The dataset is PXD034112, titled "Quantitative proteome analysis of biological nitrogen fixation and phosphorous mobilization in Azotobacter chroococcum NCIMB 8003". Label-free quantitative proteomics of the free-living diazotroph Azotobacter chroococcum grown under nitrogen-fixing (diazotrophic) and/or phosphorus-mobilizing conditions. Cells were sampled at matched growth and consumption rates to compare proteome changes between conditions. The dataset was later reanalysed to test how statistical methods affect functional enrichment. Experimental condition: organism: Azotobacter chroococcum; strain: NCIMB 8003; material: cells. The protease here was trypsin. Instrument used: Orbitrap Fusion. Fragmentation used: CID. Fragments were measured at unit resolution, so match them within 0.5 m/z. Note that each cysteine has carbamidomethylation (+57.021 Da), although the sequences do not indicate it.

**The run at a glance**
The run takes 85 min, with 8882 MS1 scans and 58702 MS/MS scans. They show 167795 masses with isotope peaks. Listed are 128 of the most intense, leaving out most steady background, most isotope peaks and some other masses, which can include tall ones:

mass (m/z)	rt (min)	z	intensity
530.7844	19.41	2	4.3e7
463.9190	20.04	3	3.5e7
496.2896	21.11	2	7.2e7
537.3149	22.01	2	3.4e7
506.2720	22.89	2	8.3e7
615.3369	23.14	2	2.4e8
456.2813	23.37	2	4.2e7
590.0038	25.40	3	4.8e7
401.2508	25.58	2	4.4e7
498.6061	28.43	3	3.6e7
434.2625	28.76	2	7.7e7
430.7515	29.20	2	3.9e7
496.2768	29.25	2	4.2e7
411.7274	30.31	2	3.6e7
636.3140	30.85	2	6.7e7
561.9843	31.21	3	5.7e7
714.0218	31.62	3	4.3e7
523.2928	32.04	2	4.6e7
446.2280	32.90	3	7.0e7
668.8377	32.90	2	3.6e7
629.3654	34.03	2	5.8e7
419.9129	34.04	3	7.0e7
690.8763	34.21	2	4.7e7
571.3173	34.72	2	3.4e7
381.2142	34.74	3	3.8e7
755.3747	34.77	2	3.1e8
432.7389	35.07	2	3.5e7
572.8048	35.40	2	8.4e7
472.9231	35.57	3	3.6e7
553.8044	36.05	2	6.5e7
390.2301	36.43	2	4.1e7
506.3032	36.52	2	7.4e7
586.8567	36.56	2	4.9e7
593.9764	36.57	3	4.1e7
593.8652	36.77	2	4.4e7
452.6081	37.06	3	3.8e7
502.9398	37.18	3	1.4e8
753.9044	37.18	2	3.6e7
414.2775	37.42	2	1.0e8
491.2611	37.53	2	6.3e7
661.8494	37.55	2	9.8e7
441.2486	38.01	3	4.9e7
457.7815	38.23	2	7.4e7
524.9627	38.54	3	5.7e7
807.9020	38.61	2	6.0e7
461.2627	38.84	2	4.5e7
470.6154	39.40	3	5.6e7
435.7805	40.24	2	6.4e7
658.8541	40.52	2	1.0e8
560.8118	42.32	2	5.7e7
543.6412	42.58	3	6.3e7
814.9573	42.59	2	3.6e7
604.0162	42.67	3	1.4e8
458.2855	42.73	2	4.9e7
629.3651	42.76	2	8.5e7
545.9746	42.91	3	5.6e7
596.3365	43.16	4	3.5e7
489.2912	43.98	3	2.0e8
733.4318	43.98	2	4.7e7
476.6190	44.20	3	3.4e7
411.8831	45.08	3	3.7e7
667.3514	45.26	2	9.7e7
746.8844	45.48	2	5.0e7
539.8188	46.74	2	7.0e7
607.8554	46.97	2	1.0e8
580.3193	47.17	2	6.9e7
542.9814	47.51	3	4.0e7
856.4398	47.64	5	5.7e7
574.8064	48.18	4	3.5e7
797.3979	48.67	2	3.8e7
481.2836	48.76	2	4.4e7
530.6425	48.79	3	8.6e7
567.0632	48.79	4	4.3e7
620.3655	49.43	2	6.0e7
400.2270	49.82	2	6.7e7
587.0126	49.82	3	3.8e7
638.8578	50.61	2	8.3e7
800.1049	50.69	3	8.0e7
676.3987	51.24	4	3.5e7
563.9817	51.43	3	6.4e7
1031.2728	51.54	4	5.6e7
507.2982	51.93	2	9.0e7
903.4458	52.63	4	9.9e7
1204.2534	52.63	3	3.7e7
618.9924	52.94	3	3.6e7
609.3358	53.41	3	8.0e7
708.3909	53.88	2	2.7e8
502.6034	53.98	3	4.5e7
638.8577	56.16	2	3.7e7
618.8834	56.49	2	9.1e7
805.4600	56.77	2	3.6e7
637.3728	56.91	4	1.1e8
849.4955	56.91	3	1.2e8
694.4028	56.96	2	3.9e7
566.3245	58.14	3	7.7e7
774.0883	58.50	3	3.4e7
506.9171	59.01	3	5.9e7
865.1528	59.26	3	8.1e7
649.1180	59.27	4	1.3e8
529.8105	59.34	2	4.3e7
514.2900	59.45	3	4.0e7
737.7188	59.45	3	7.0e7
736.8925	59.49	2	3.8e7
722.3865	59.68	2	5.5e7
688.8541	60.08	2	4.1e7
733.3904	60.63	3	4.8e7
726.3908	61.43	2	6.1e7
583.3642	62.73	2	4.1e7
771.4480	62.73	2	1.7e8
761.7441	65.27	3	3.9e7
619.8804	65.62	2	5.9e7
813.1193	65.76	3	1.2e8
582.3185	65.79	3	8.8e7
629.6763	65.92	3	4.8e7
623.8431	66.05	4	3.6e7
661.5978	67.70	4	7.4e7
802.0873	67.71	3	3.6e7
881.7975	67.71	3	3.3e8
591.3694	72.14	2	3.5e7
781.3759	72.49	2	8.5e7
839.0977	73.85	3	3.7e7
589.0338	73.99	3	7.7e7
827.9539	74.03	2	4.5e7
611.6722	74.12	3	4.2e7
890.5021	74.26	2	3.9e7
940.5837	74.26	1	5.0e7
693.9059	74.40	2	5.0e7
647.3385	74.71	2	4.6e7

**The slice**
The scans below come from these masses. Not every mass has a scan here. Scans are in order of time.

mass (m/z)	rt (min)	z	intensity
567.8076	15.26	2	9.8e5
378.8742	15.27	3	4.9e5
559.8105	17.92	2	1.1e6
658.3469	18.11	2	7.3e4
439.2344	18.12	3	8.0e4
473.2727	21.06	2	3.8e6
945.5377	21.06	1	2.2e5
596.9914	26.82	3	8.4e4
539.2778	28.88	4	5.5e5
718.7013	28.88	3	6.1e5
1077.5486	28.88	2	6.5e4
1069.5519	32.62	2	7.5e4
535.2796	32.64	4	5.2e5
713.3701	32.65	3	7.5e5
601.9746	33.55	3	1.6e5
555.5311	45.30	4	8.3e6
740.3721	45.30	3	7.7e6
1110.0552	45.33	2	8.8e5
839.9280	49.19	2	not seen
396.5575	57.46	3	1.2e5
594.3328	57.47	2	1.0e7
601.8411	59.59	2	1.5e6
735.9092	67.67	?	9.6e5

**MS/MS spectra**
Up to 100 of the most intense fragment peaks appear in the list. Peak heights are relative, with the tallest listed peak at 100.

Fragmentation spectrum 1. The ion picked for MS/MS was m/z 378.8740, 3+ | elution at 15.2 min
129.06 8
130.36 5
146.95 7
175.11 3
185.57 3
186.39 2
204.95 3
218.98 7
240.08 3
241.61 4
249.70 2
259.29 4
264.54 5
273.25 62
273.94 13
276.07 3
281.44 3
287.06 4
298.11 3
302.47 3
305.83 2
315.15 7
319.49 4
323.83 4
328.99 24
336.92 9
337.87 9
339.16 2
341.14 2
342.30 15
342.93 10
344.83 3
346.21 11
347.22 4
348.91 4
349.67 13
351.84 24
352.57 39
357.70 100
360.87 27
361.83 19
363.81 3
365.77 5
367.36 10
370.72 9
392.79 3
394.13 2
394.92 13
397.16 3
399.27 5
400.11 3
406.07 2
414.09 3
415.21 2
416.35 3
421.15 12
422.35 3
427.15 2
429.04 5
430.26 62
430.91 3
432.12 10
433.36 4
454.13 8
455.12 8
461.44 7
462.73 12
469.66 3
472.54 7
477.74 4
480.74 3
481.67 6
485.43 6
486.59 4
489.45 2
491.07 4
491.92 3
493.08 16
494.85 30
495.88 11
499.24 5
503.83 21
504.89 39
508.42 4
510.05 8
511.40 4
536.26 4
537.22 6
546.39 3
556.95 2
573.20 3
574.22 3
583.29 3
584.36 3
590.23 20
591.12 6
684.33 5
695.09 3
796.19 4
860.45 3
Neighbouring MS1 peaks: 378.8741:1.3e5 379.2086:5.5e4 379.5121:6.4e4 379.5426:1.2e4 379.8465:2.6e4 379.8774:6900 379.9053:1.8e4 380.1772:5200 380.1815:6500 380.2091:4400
Top candidate: M[Oxidation]KANELREK
Probability correct: 98%
Peak assignments: 129.06 is y1-H2O+, 273.25 is y4++, 337.87 is y5++, 352.57 is b6++, 394.92 is y6++, 421.15 is b7-H2O++ or y7-H2O++, 430.26 is y7++ or b7++, 432.12 is y3+, 590.23 is b5+, 591.12 is b5+ 13C

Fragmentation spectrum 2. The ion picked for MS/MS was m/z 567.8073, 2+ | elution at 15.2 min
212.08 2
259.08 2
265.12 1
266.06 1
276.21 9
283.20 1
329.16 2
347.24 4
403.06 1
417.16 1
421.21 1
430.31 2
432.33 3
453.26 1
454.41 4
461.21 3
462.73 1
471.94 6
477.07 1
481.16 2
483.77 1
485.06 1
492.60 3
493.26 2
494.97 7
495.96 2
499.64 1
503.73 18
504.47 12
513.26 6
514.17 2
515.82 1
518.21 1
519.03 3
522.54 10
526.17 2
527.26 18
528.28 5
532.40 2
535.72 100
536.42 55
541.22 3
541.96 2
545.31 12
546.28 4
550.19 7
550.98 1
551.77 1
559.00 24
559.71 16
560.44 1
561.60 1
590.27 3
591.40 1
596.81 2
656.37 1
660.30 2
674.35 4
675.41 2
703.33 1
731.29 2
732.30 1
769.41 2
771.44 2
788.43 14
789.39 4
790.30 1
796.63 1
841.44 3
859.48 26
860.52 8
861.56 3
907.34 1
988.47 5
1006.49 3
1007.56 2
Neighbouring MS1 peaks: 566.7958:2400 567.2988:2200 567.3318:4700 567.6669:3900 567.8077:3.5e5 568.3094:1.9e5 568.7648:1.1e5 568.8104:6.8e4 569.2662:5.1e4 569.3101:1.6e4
Top candidate: M[Oxidation]KANELREK
Probability correct: 99%
Peak assignments: 259.08 is b2-NH3+, 276.21 is y2+ or b2+, 329.16 is b3-H2O+, 347.24 is b3+, 432.33 is y3+, 461.21 is b4+, 527.26 is y4-H2O+, 545.31 is y4+, 546.28 is y4+ 13C, 559.00 is parent-H2O++, 559.71 is parent-NH3++, 590.27 is b5+, 591.40 is b5+ 13C, 674.35 is y5+, 675.41 is y5+ 13C, 788.43 is y6+, 789.39 is y6+ 13C, 859.48 is y7+ or b7+, 988.47 is b8+

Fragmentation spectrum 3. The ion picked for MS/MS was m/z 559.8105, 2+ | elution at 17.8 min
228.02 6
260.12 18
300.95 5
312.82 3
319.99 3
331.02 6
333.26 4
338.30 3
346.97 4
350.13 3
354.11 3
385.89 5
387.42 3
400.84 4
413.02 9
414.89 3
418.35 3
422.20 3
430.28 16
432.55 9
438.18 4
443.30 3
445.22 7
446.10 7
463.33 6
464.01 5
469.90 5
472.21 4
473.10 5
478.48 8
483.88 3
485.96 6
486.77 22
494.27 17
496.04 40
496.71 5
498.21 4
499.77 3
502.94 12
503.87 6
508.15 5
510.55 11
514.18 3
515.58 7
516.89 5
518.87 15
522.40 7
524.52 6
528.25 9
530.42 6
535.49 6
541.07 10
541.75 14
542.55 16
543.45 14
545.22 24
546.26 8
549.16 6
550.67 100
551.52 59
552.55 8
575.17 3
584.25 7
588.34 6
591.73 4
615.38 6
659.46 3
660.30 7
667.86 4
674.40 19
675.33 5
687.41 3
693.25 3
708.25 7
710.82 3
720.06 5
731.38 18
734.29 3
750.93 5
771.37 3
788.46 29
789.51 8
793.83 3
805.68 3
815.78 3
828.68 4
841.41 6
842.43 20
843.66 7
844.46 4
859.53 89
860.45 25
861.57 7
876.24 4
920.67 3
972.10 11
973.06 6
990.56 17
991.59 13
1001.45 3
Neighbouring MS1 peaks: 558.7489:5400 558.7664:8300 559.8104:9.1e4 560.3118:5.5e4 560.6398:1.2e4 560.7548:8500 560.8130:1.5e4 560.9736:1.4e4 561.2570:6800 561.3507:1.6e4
Relative to scan 2, the neutral mass is about 15.99 Da lighter. Shared peaks include that scan's y4+, y5+ and y6+. Moved by the same mass: that scan's b4+ to 445.22.
Top candidate: MKANELREK
Probability correct: 99%
Peak assignments: 260.12 is b2+, 430.28 is y7++, 445.22 is b4+, 486.77 is b8++, 494.27 is y8++, 545.22 is y4+, 546.26 is y4+ 13C, 550.67 is parent-H2O++, 674.40 is y5+, 675.33 is y5+ 13C, 687.41 is b6+, 788.46 is y6+, 789.51 is y6+ 13C, 842.43 is y7-NH3+, 859.53 is y7+, 860.45 is y7+ 13C

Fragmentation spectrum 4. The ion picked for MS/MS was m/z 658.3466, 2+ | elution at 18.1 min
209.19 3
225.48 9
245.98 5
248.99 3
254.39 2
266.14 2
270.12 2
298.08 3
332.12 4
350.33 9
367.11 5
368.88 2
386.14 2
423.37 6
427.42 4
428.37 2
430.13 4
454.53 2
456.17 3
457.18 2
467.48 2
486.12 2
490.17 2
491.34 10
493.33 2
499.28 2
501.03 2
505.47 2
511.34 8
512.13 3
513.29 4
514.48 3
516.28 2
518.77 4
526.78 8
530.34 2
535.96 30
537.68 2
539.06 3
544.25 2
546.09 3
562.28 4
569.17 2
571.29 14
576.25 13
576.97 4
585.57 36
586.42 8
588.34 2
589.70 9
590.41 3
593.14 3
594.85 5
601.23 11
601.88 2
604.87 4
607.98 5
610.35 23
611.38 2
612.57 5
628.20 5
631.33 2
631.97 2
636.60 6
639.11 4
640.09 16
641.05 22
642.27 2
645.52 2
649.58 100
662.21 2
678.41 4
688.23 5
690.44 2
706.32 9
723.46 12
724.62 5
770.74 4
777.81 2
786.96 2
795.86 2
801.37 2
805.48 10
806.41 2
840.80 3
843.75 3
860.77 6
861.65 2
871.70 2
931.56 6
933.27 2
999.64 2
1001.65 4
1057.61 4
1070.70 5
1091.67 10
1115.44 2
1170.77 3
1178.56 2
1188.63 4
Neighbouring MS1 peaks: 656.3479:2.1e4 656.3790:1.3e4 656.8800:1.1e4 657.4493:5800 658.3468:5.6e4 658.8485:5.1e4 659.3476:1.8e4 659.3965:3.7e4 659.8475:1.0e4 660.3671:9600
Top candidate: HSCAHLVGHAVK
Probability correct: 99%
Peak assignments: 367.11 is b3-H2O+, 456.17 is b4+, 491.34 is b9-H2O++, 493.33 is y5-H2O+, 511.34 is y5+, 535.96 is b10++, 576.25 is b5-NH3+ or b11-H2O++, 585.57 is b11++, 589.70 is y11++, 593.14 is b5+, 610.35 is y6+, 611.38 is y6+ 13C, 649.58 is parent-H2O++, 706.32 is b6+, 723.46 is y7+, 724.62 is y7+ 13C, 805.48 is b7+, 806.41 is b7+ 13C, 931.56 is y9+, 1070.70 is b10+, 1091.67 is y10+, 1178.56 is y11+

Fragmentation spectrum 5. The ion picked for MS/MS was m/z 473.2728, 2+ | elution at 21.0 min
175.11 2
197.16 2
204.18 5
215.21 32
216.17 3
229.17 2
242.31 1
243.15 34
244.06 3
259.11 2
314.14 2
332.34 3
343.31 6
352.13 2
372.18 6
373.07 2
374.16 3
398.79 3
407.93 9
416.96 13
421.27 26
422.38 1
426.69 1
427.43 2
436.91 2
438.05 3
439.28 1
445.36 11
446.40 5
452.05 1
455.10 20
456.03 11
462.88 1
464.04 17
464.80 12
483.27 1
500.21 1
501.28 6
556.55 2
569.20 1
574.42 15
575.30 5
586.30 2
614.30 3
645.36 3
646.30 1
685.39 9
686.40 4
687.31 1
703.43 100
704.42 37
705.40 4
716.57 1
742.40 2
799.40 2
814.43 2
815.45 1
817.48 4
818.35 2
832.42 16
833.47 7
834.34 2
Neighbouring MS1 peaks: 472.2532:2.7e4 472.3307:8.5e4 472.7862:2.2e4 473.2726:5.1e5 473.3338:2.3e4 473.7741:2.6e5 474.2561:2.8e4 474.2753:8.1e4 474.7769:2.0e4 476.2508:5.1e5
Top candidate: IEEELKGK
Probability correct: 99%
Peak assignments: 204.18 is y2+, 215.21 is a2+, 243.15 is b2+, 332.34 is y3+, 372.18 is b3+, 373.07 is b3+ 13C, 407.93 is y7-H2O++, 416.96 is y7++, 445.36 is y4+, 501.28 is b4+, 574.42 is y5+, 575.30 is y5+ 13C, 586.30 is a5+, 614.30 is b5+, 685.39 is y6-H2O+, 703.43 is y6+, 704.42 is y6+ 13C, 799.40 is b7+, 814.43 is y7-H2O+, 832.42 is y7+, 833.47 is y7+ 13C

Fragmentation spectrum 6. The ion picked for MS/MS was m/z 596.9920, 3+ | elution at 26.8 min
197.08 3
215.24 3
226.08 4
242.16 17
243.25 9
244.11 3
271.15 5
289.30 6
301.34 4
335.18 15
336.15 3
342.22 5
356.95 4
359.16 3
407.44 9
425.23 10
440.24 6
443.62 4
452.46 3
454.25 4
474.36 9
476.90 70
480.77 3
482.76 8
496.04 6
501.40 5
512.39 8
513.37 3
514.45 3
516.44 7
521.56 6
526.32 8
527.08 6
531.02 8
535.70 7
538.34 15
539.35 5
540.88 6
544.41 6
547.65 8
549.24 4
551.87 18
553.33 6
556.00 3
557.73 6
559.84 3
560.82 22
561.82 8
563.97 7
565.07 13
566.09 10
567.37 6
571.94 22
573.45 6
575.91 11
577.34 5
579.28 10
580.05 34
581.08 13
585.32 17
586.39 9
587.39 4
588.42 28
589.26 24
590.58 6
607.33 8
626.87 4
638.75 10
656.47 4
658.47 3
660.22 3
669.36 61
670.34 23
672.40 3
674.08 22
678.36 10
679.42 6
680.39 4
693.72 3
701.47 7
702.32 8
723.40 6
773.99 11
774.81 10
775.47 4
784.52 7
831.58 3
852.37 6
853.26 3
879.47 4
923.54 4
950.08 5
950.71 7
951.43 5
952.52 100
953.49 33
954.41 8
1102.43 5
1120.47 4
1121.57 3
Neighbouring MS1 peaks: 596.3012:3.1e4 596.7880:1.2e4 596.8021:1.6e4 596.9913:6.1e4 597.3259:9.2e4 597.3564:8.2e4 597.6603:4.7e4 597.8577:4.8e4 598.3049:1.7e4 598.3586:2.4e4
Top candidate: ELTVAAKHGGGVPADNPR
Probability correct: 99%
Peak assignments: 215.24 is a2+, 335.18 is y6++, 425.23 is b4-H2O+, 482.76 is b10++ or y15+++, 551.87 is b12-H2O++, 560.82 is b12++, 585.32 is b6+, 638.75 is y13++, 669.36 is y6+, 670.34 is y6+ 13C, 674.08 is y14++, 702.32 is b15++, 723.40 is y15++, 773.99 is y16++, 1120.47 is b12+, 1121.57 is b12+ 13C

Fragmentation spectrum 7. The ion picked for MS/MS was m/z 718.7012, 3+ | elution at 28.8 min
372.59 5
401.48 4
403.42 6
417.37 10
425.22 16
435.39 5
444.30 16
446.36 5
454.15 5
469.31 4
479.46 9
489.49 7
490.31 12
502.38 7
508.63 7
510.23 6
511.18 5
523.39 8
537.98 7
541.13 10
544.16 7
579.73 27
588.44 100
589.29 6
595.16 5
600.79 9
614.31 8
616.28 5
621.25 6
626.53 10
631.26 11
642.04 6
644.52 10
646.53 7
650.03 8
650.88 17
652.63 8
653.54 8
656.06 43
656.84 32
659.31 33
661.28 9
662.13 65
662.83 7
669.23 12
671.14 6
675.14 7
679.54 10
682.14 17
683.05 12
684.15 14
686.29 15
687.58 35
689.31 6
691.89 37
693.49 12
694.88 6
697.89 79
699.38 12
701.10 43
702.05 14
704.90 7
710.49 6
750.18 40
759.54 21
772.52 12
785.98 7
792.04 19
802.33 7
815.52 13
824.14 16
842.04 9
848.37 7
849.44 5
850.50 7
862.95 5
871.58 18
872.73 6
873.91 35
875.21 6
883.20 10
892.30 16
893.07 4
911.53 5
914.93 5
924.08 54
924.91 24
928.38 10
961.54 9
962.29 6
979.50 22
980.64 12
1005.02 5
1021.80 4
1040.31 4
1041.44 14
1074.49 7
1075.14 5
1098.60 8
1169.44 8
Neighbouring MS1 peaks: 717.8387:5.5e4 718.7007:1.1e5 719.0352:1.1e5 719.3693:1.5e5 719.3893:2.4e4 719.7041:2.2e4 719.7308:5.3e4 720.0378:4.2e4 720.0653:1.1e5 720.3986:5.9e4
Top candidate: IGHTVEVQDTPENRGM[Oxidation]INK
Probability correct: 95%
Peak assignments: 490.31 is b9++ or b5-H2O+, 537.98 is y9++, 541.13 is b10++, 588.44 is y10++, 662.13 is y17+++, 759.54 is y13++, 824.14 is y14++, 848.37 is y7+, 873.91 is y15++, 924.08 is y16++, 979.50 is b9+, 980.64 is b9+ 13C, 1074.49 is y9+

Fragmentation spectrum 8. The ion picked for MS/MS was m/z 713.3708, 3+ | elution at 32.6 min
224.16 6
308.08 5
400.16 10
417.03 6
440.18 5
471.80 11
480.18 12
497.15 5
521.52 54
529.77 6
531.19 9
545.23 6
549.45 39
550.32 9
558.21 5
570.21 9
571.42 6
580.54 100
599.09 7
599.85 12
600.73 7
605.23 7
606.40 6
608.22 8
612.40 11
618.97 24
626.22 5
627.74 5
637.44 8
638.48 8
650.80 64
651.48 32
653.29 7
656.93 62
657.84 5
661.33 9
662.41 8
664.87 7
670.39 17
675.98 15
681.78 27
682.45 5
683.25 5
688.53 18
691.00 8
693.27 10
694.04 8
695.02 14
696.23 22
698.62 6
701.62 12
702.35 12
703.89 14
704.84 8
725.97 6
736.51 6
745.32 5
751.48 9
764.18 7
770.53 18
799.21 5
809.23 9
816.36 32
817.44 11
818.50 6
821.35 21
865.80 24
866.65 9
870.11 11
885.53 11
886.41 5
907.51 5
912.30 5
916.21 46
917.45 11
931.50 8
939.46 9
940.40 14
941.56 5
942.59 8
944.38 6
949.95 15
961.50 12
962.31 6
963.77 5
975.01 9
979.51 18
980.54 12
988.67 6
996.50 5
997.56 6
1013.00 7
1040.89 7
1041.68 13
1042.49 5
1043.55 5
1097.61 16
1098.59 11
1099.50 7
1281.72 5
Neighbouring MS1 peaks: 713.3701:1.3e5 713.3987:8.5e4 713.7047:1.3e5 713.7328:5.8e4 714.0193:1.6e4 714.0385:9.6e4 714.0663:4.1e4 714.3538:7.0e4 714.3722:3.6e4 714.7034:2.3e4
Relative to scan 7, this peptide measures about 15.99 Da lighter. Shared peaks include scan 7's b9+. Shifted by that mass, divided by the ion's charge: that scan's y9++ to 529.77, y10++ to 580.54, y13++ to 751.48, y14++ to 816.36, y15++ to 865.80.
Top candidate: IGHTVEVQDTPENRGMINK
Probability correct: 99%
Peak assignments: 308.08 is b3+, 529.77 is y9++, 580.54 is y10++, 637.44 is b6+, 656.93 is y17+++, 675.98 is y18+++, 736.51 is b7+, 751.48 is y13++, 816.36 is y14++, 865.80 is y15++, 916.21 is y16++, 939.46 is b17++, 961.50 is y8+, 962.31 is y8+ 13C, 979.51 is b9+, 980.54 is b9+ 13C, 996.50 is b18++, 1013.00 is y18++

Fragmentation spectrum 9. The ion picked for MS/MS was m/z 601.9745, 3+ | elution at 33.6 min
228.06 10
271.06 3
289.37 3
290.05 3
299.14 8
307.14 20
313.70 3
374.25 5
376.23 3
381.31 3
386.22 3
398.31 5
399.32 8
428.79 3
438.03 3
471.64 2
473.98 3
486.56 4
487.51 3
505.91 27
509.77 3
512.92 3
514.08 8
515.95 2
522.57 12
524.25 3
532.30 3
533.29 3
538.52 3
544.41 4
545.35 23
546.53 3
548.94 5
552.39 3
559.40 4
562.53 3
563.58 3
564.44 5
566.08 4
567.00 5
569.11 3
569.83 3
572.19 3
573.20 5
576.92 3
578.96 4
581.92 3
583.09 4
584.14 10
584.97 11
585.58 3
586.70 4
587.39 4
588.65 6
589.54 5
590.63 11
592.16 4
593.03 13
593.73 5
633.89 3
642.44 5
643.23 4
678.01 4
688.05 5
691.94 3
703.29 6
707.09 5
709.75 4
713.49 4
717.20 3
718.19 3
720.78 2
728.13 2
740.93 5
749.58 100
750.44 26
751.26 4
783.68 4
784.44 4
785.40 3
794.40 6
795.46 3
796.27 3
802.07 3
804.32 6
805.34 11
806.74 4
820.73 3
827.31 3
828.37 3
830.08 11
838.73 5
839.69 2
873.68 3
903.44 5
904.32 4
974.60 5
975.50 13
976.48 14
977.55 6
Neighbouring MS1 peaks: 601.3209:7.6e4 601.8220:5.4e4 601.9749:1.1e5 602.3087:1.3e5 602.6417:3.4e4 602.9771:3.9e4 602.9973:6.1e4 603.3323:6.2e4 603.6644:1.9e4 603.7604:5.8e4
Top candidate: RLEARPTADLCVDCK
Probability correct: 99%
Peak assignments: 307.14 is y2+, 399.32 is b3+, 505.91 is b9++, 749.58 is b13++, 794.40 is y6+, 795.46 is y6+ 13C

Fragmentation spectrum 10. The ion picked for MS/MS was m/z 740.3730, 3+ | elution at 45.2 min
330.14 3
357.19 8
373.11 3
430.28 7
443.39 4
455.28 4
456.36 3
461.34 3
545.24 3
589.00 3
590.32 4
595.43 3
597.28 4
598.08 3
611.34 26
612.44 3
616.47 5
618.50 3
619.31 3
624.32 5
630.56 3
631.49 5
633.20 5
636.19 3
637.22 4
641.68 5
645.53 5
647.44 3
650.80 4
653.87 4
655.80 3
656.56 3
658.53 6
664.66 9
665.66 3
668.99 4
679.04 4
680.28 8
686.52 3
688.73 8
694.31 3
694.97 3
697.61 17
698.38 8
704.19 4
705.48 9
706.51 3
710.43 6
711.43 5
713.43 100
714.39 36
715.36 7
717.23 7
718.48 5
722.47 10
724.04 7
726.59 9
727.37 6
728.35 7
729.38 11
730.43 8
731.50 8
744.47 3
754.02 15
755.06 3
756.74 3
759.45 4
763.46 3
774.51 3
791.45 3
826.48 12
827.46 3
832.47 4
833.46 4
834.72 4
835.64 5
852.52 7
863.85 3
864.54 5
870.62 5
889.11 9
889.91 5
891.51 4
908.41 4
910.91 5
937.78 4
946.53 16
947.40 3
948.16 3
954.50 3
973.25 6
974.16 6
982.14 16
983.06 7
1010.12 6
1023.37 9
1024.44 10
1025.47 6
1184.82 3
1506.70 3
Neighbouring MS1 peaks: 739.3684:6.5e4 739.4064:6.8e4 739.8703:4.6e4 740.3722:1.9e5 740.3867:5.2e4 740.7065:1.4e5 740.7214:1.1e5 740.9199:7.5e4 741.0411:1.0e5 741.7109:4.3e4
Top candidate: AEEYGSHDKTFQIPADGVVR
Probability correct: 99%
Peak assignments: 330.14 is b3+, 373.11 is y3+, 430.28 is y4+, 545.24 is y5+, 637.22 is b6+, 688.73 is b12-H2O++ or b12-NH3++, 697.61 is b12++, 713.43 is y7+, 714.39 is y7+ 13C, 754.02 is b13++, 826.48 is y8+, 827.46 is y8+ 13C, 889.11 is b8+, 889.91 is b8+ 13C, 954.50 is y9+, 1010.12 is y18++, 1023.37 is b19++, 1506.70 is b13+

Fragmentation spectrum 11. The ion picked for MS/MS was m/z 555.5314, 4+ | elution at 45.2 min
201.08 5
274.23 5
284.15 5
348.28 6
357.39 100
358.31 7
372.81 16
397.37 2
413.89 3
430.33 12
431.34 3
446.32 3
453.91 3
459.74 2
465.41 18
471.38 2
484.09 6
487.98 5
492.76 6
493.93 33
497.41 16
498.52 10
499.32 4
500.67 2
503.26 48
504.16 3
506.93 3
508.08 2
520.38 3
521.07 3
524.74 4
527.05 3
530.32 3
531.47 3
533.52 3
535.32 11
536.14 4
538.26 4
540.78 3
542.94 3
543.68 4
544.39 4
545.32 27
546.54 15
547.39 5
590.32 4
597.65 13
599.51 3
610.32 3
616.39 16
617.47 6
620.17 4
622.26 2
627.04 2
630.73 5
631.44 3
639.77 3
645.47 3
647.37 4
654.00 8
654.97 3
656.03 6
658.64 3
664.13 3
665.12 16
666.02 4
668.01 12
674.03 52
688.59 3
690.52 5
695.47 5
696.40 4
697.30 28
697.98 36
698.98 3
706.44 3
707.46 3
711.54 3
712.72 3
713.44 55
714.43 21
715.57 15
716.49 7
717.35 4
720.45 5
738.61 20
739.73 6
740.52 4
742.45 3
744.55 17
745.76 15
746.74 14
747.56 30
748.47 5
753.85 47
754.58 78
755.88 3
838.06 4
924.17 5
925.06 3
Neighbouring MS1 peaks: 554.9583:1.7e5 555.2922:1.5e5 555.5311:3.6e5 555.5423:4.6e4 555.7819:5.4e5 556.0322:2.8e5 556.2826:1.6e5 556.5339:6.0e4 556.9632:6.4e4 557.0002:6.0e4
Same neutral mass as scan 10, at another charge and at about the same time. Shared peaks include scan 10's b12++, b13++, y4+, y5+ and y7+.
Top candidate: AEEYGSHDKTFQIPADGVVR
Probability correct: 99%
Peak assignments: 201.08 is b2+, 274.23 is y2+, 357.39 is y7++, 430.33 is y4+, 431.34 is y4+ 13C, 503.26 is b13+++, 535.32 is b14+++, 545.32 is y5+, 597.65 is b16+++, 616.39 is y6+, 617.47 is y6+ 13C, 674.03 is y18+++, 697.30 is b12++, 713.44 is y7+, 714.43 is y7+ 13C, 753.85 is b13++

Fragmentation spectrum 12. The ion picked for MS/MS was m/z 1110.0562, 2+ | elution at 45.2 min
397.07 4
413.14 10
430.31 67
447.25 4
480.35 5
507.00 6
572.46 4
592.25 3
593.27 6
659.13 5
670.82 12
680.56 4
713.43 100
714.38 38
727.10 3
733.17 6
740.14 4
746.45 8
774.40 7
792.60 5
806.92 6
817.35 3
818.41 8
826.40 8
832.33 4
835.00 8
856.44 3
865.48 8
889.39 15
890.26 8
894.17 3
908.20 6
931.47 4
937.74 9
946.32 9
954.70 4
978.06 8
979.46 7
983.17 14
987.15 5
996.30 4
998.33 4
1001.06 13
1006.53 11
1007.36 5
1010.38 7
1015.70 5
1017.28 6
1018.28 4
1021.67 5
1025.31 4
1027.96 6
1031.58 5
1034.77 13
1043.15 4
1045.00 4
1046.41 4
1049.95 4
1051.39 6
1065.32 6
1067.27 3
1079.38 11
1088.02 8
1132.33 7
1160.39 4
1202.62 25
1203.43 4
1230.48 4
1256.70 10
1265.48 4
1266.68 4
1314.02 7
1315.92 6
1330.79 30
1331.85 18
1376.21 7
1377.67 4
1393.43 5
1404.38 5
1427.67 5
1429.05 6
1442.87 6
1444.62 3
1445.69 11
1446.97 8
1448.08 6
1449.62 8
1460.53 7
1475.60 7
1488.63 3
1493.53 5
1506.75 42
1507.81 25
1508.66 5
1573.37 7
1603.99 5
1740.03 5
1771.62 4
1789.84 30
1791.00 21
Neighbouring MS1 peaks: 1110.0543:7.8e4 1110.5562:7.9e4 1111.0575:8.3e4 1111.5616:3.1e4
The same neutral mass as scan 10, in a different charge state and at about the same time. The peaks in common include scan 10's b8+, b13+, y4+, y7+, y8+ and y9+.
Top candidate: AEEYGSHDKTFQIPADGVVR
Probability correct: 99%
Peak assignments: 430.31 is y4+, 713.43 is y7+, 714.38 is y7+ 13C, 746.45 is a7+, 774.40 is b7+, 826.40 is y8+, 889.39 is b8+, 890.26 is b8+ 13C, 954.70 is y9+, 1001.06 is y18-H2O++, 1202.62 is y11+, 1203.43 is y11+ 13C, 1265.48 is b11+, 1330.79 is y12+, 1331.85 is y12+ 13C, 1445.69 is y13+, 1488.63 is b13-H2O+, 1506.75 is b13+, 1507.81 is b13+ 13C, 1789.84 is b16+, 1791.00 is b16+ 13C

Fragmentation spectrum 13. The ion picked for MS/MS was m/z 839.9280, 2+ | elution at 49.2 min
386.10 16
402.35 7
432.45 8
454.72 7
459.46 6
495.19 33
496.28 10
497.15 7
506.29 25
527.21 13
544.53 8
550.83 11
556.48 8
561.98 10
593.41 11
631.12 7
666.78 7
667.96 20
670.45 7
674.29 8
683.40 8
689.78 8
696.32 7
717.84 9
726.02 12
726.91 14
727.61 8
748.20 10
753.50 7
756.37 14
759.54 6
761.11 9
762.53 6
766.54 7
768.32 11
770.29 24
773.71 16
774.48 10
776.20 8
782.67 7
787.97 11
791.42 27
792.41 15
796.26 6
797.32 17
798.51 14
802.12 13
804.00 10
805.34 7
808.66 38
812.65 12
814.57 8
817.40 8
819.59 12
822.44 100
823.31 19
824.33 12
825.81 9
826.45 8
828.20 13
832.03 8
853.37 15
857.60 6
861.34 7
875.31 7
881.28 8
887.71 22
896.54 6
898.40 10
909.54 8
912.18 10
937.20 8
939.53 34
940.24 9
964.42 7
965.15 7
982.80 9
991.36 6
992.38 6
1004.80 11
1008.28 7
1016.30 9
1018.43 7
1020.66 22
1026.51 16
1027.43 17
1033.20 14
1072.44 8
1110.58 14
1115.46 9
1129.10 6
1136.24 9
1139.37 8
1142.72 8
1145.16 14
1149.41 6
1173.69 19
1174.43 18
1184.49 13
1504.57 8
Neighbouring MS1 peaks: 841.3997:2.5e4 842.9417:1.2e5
Top candidate: no peptide assigned

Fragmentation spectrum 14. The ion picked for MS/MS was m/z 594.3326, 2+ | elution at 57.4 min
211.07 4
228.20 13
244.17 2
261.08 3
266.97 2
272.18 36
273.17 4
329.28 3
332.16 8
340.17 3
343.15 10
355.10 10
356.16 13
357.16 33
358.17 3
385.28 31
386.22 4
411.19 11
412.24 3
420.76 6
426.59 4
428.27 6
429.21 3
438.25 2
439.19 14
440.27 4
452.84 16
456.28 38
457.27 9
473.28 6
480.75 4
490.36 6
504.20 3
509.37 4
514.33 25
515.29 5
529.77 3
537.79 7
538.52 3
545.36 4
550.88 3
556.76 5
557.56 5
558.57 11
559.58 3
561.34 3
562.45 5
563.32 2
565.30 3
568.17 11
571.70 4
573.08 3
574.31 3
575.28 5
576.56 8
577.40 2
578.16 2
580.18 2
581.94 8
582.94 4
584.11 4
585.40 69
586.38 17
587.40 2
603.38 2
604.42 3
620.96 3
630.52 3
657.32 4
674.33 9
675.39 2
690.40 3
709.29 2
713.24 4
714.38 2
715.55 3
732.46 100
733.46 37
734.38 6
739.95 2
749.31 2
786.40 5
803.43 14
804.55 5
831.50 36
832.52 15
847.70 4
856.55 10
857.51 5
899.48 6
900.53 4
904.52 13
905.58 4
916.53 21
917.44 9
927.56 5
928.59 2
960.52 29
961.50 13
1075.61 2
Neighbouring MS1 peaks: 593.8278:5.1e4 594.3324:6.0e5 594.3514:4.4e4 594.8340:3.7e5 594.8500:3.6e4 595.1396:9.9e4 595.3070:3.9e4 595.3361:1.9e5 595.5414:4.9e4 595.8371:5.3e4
Top candidate: INEVFAEIPR
Probability correct: 99%
Peak assignments: 211.07 is b2-NH3+, 228.20 is b2+, 272.18 is y2+, 329.28 is a3+, 340.17 is b3-NH3+, 357.16 is b3+, 358.17 is b3+ 13C, 385.28 is y3+, 386.22 is y3+ 13C, 428.27 is a4+, 438.25 is b4-H2O+, 439.19 is b4-NH3+, 440.27 is b4-NH3+ 13C, 456.28 is b4+, 457.27 is b4+ 13C, 514.33 is y4+, 515.29 is y4+ 13C, 603.38 is b5+, 657.32 is b6-NH3+, 674.33 is b6+, 675.39 is b6+ 13C, 732.46 is y6+, 733.46 is y6+ 13C, 786.40 is b7-NH3+, 803.43 is b7+, 804.55 is b7+ 13C, 831.50 is y7+, 832.52 is y7+ 13C, 899.48 is b8-NH3+, 900.53 is b8-NH3+ 13C, 916.53 is b8+, 917.44 is b8+ 13C, 960.52 is y8+, 961.50 is y8+ 13C

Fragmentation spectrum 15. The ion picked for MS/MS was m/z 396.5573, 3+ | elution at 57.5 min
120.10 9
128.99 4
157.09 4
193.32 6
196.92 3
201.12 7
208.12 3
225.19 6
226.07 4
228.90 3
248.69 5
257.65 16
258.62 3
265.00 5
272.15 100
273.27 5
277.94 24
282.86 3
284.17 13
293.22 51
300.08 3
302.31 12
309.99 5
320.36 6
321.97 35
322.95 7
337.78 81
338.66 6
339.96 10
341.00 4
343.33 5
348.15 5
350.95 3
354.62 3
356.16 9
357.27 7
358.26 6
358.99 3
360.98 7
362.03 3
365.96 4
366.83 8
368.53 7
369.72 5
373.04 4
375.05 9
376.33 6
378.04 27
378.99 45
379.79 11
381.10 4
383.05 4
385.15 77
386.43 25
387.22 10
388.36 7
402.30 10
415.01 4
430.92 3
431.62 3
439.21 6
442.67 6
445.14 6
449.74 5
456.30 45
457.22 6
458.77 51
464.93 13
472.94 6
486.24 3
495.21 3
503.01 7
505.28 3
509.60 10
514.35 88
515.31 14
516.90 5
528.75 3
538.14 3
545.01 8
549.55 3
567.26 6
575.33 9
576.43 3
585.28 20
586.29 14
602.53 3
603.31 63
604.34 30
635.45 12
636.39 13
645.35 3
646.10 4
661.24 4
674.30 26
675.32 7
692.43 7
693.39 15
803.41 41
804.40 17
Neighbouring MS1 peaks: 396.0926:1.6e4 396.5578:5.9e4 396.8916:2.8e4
Same neutral mass as scan 14, at another charge and at about the same time. Recurring here: that scan's b4+, b5+, b6+, b7+, y2+, y3+ and y4+.
Top candidate: INEVFAEIPR
Probability correct: 99%
Peak assignments: 120.10 is F immonium, 257.65 is y4++, 272.15 is y2+, 284.17 is y5-H2O++, 293.22 is y5++, 302.31 is b5++, 337.78 is b6++, 385.15 is y3+, 402.30 is b7++, 456.30 is b4+, 457.22 is b4+ 13C, 458.77 is b8++, 514.35 is y4+, 515.31 is y4+ 13C, 585.28 is y5+, 603.31 is b5+, 604.34 is b5+ 13C, 674.30 is b6+, 675.32 is b6+ 13C, 803.41 is b7+, 804.40 is b7+ 13C

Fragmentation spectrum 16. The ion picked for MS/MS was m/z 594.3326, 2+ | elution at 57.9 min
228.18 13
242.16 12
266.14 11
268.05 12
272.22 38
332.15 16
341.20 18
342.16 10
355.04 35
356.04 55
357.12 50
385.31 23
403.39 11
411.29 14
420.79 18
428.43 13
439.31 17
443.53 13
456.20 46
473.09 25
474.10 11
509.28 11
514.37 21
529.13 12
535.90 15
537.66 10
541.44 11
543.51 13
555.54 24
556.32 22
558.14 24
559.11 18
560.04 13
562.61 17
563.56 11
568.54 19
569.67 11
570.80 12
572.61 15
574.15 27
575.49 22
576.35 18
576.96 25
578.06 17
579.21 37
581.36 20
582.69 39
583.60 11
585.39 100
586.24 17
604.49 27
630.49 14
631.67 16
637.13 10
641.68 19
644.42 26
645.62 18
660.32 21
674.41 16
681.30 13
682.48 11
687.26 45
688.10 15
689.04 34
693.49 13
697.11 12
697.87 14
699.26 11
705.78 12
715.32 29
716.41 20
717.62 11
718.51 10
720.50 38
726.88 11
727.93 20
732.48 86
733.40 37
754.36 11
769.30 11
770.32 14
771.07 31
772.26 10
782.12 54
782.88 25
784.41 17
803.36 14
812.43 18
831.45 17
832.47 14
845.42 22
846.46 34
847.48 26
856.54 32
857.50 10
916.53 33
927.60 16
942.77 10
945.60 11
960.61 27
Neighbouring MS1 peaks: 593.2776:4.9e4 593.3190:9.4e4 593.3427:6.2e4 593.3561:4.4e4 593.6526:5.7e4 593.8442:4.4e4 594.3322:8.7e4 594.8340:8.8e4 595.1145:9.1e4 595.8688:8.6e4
The same precursor as scan 14. Recurring here: scan 14's b7+, b8+, y2+, y3+, y4+, y6+, y7+ and y8+.
Top candidate: INEVFAEIPR
Probability correct: 99%
Peak assignments: 228.18 is b2+, 272.22 is y2+, 385.31 is y3+, 439.31 is b4-NH3+, 456.20 is b4+, 514.37 is y4+, 674.41 is b6+, 732.48 is y6+, 733.40 is y6+ 13C, 803.36 is b7+, 831.45 is y7+, 916.53 is b8+, 960.61 is y8+

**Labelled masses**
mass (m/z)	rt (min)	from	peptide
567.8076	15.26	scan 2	M[Oxidation]KANELREK
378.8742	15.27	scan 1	M[Oxidation]KANELREK
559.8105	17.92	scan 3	MKANELREK
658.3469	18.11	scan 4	HSCAHLVGHAVK
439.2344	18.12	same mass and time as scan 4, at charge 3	HSCAHLVGHAVK
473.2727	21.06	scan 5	IEEELKGK
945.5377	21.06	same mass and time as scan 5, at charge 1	IEEELKGK
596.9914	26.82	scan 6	ELTVAAKHGGGVPADNPR
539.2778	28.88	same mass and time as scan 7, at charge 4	IGHTVEVQDTPENRGM[Oxidation]INK
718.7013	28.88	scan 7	IGHTVEVQDTPENRGM[Oxidation]INK
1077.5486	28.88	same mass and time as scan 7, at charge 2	IGHTVEVQDTPENRGM[Oxidation]INK
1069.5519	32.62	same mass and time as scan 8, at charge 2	IGHTVEVQDTPENRGMINK
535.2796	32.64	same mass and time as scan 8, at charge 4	IGHTVEVQDTPENRGMINK
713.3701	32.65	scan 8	IGHTVEVQDTPENRGMINK
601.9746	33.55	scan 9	RLEARPTADLCVDCK
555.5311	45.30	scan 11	AEEYGSHDKTFQIPADGVVR
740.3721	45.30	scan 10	AEEYGSHDKTFQIPADGVVR
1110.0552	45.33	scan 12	AEEYGSHDKTFQIPADGVVR
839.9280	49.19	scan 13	unlabelled
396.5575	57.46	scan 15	INEVFAEIPR
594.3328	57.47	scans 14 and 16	INEVFAEIPR
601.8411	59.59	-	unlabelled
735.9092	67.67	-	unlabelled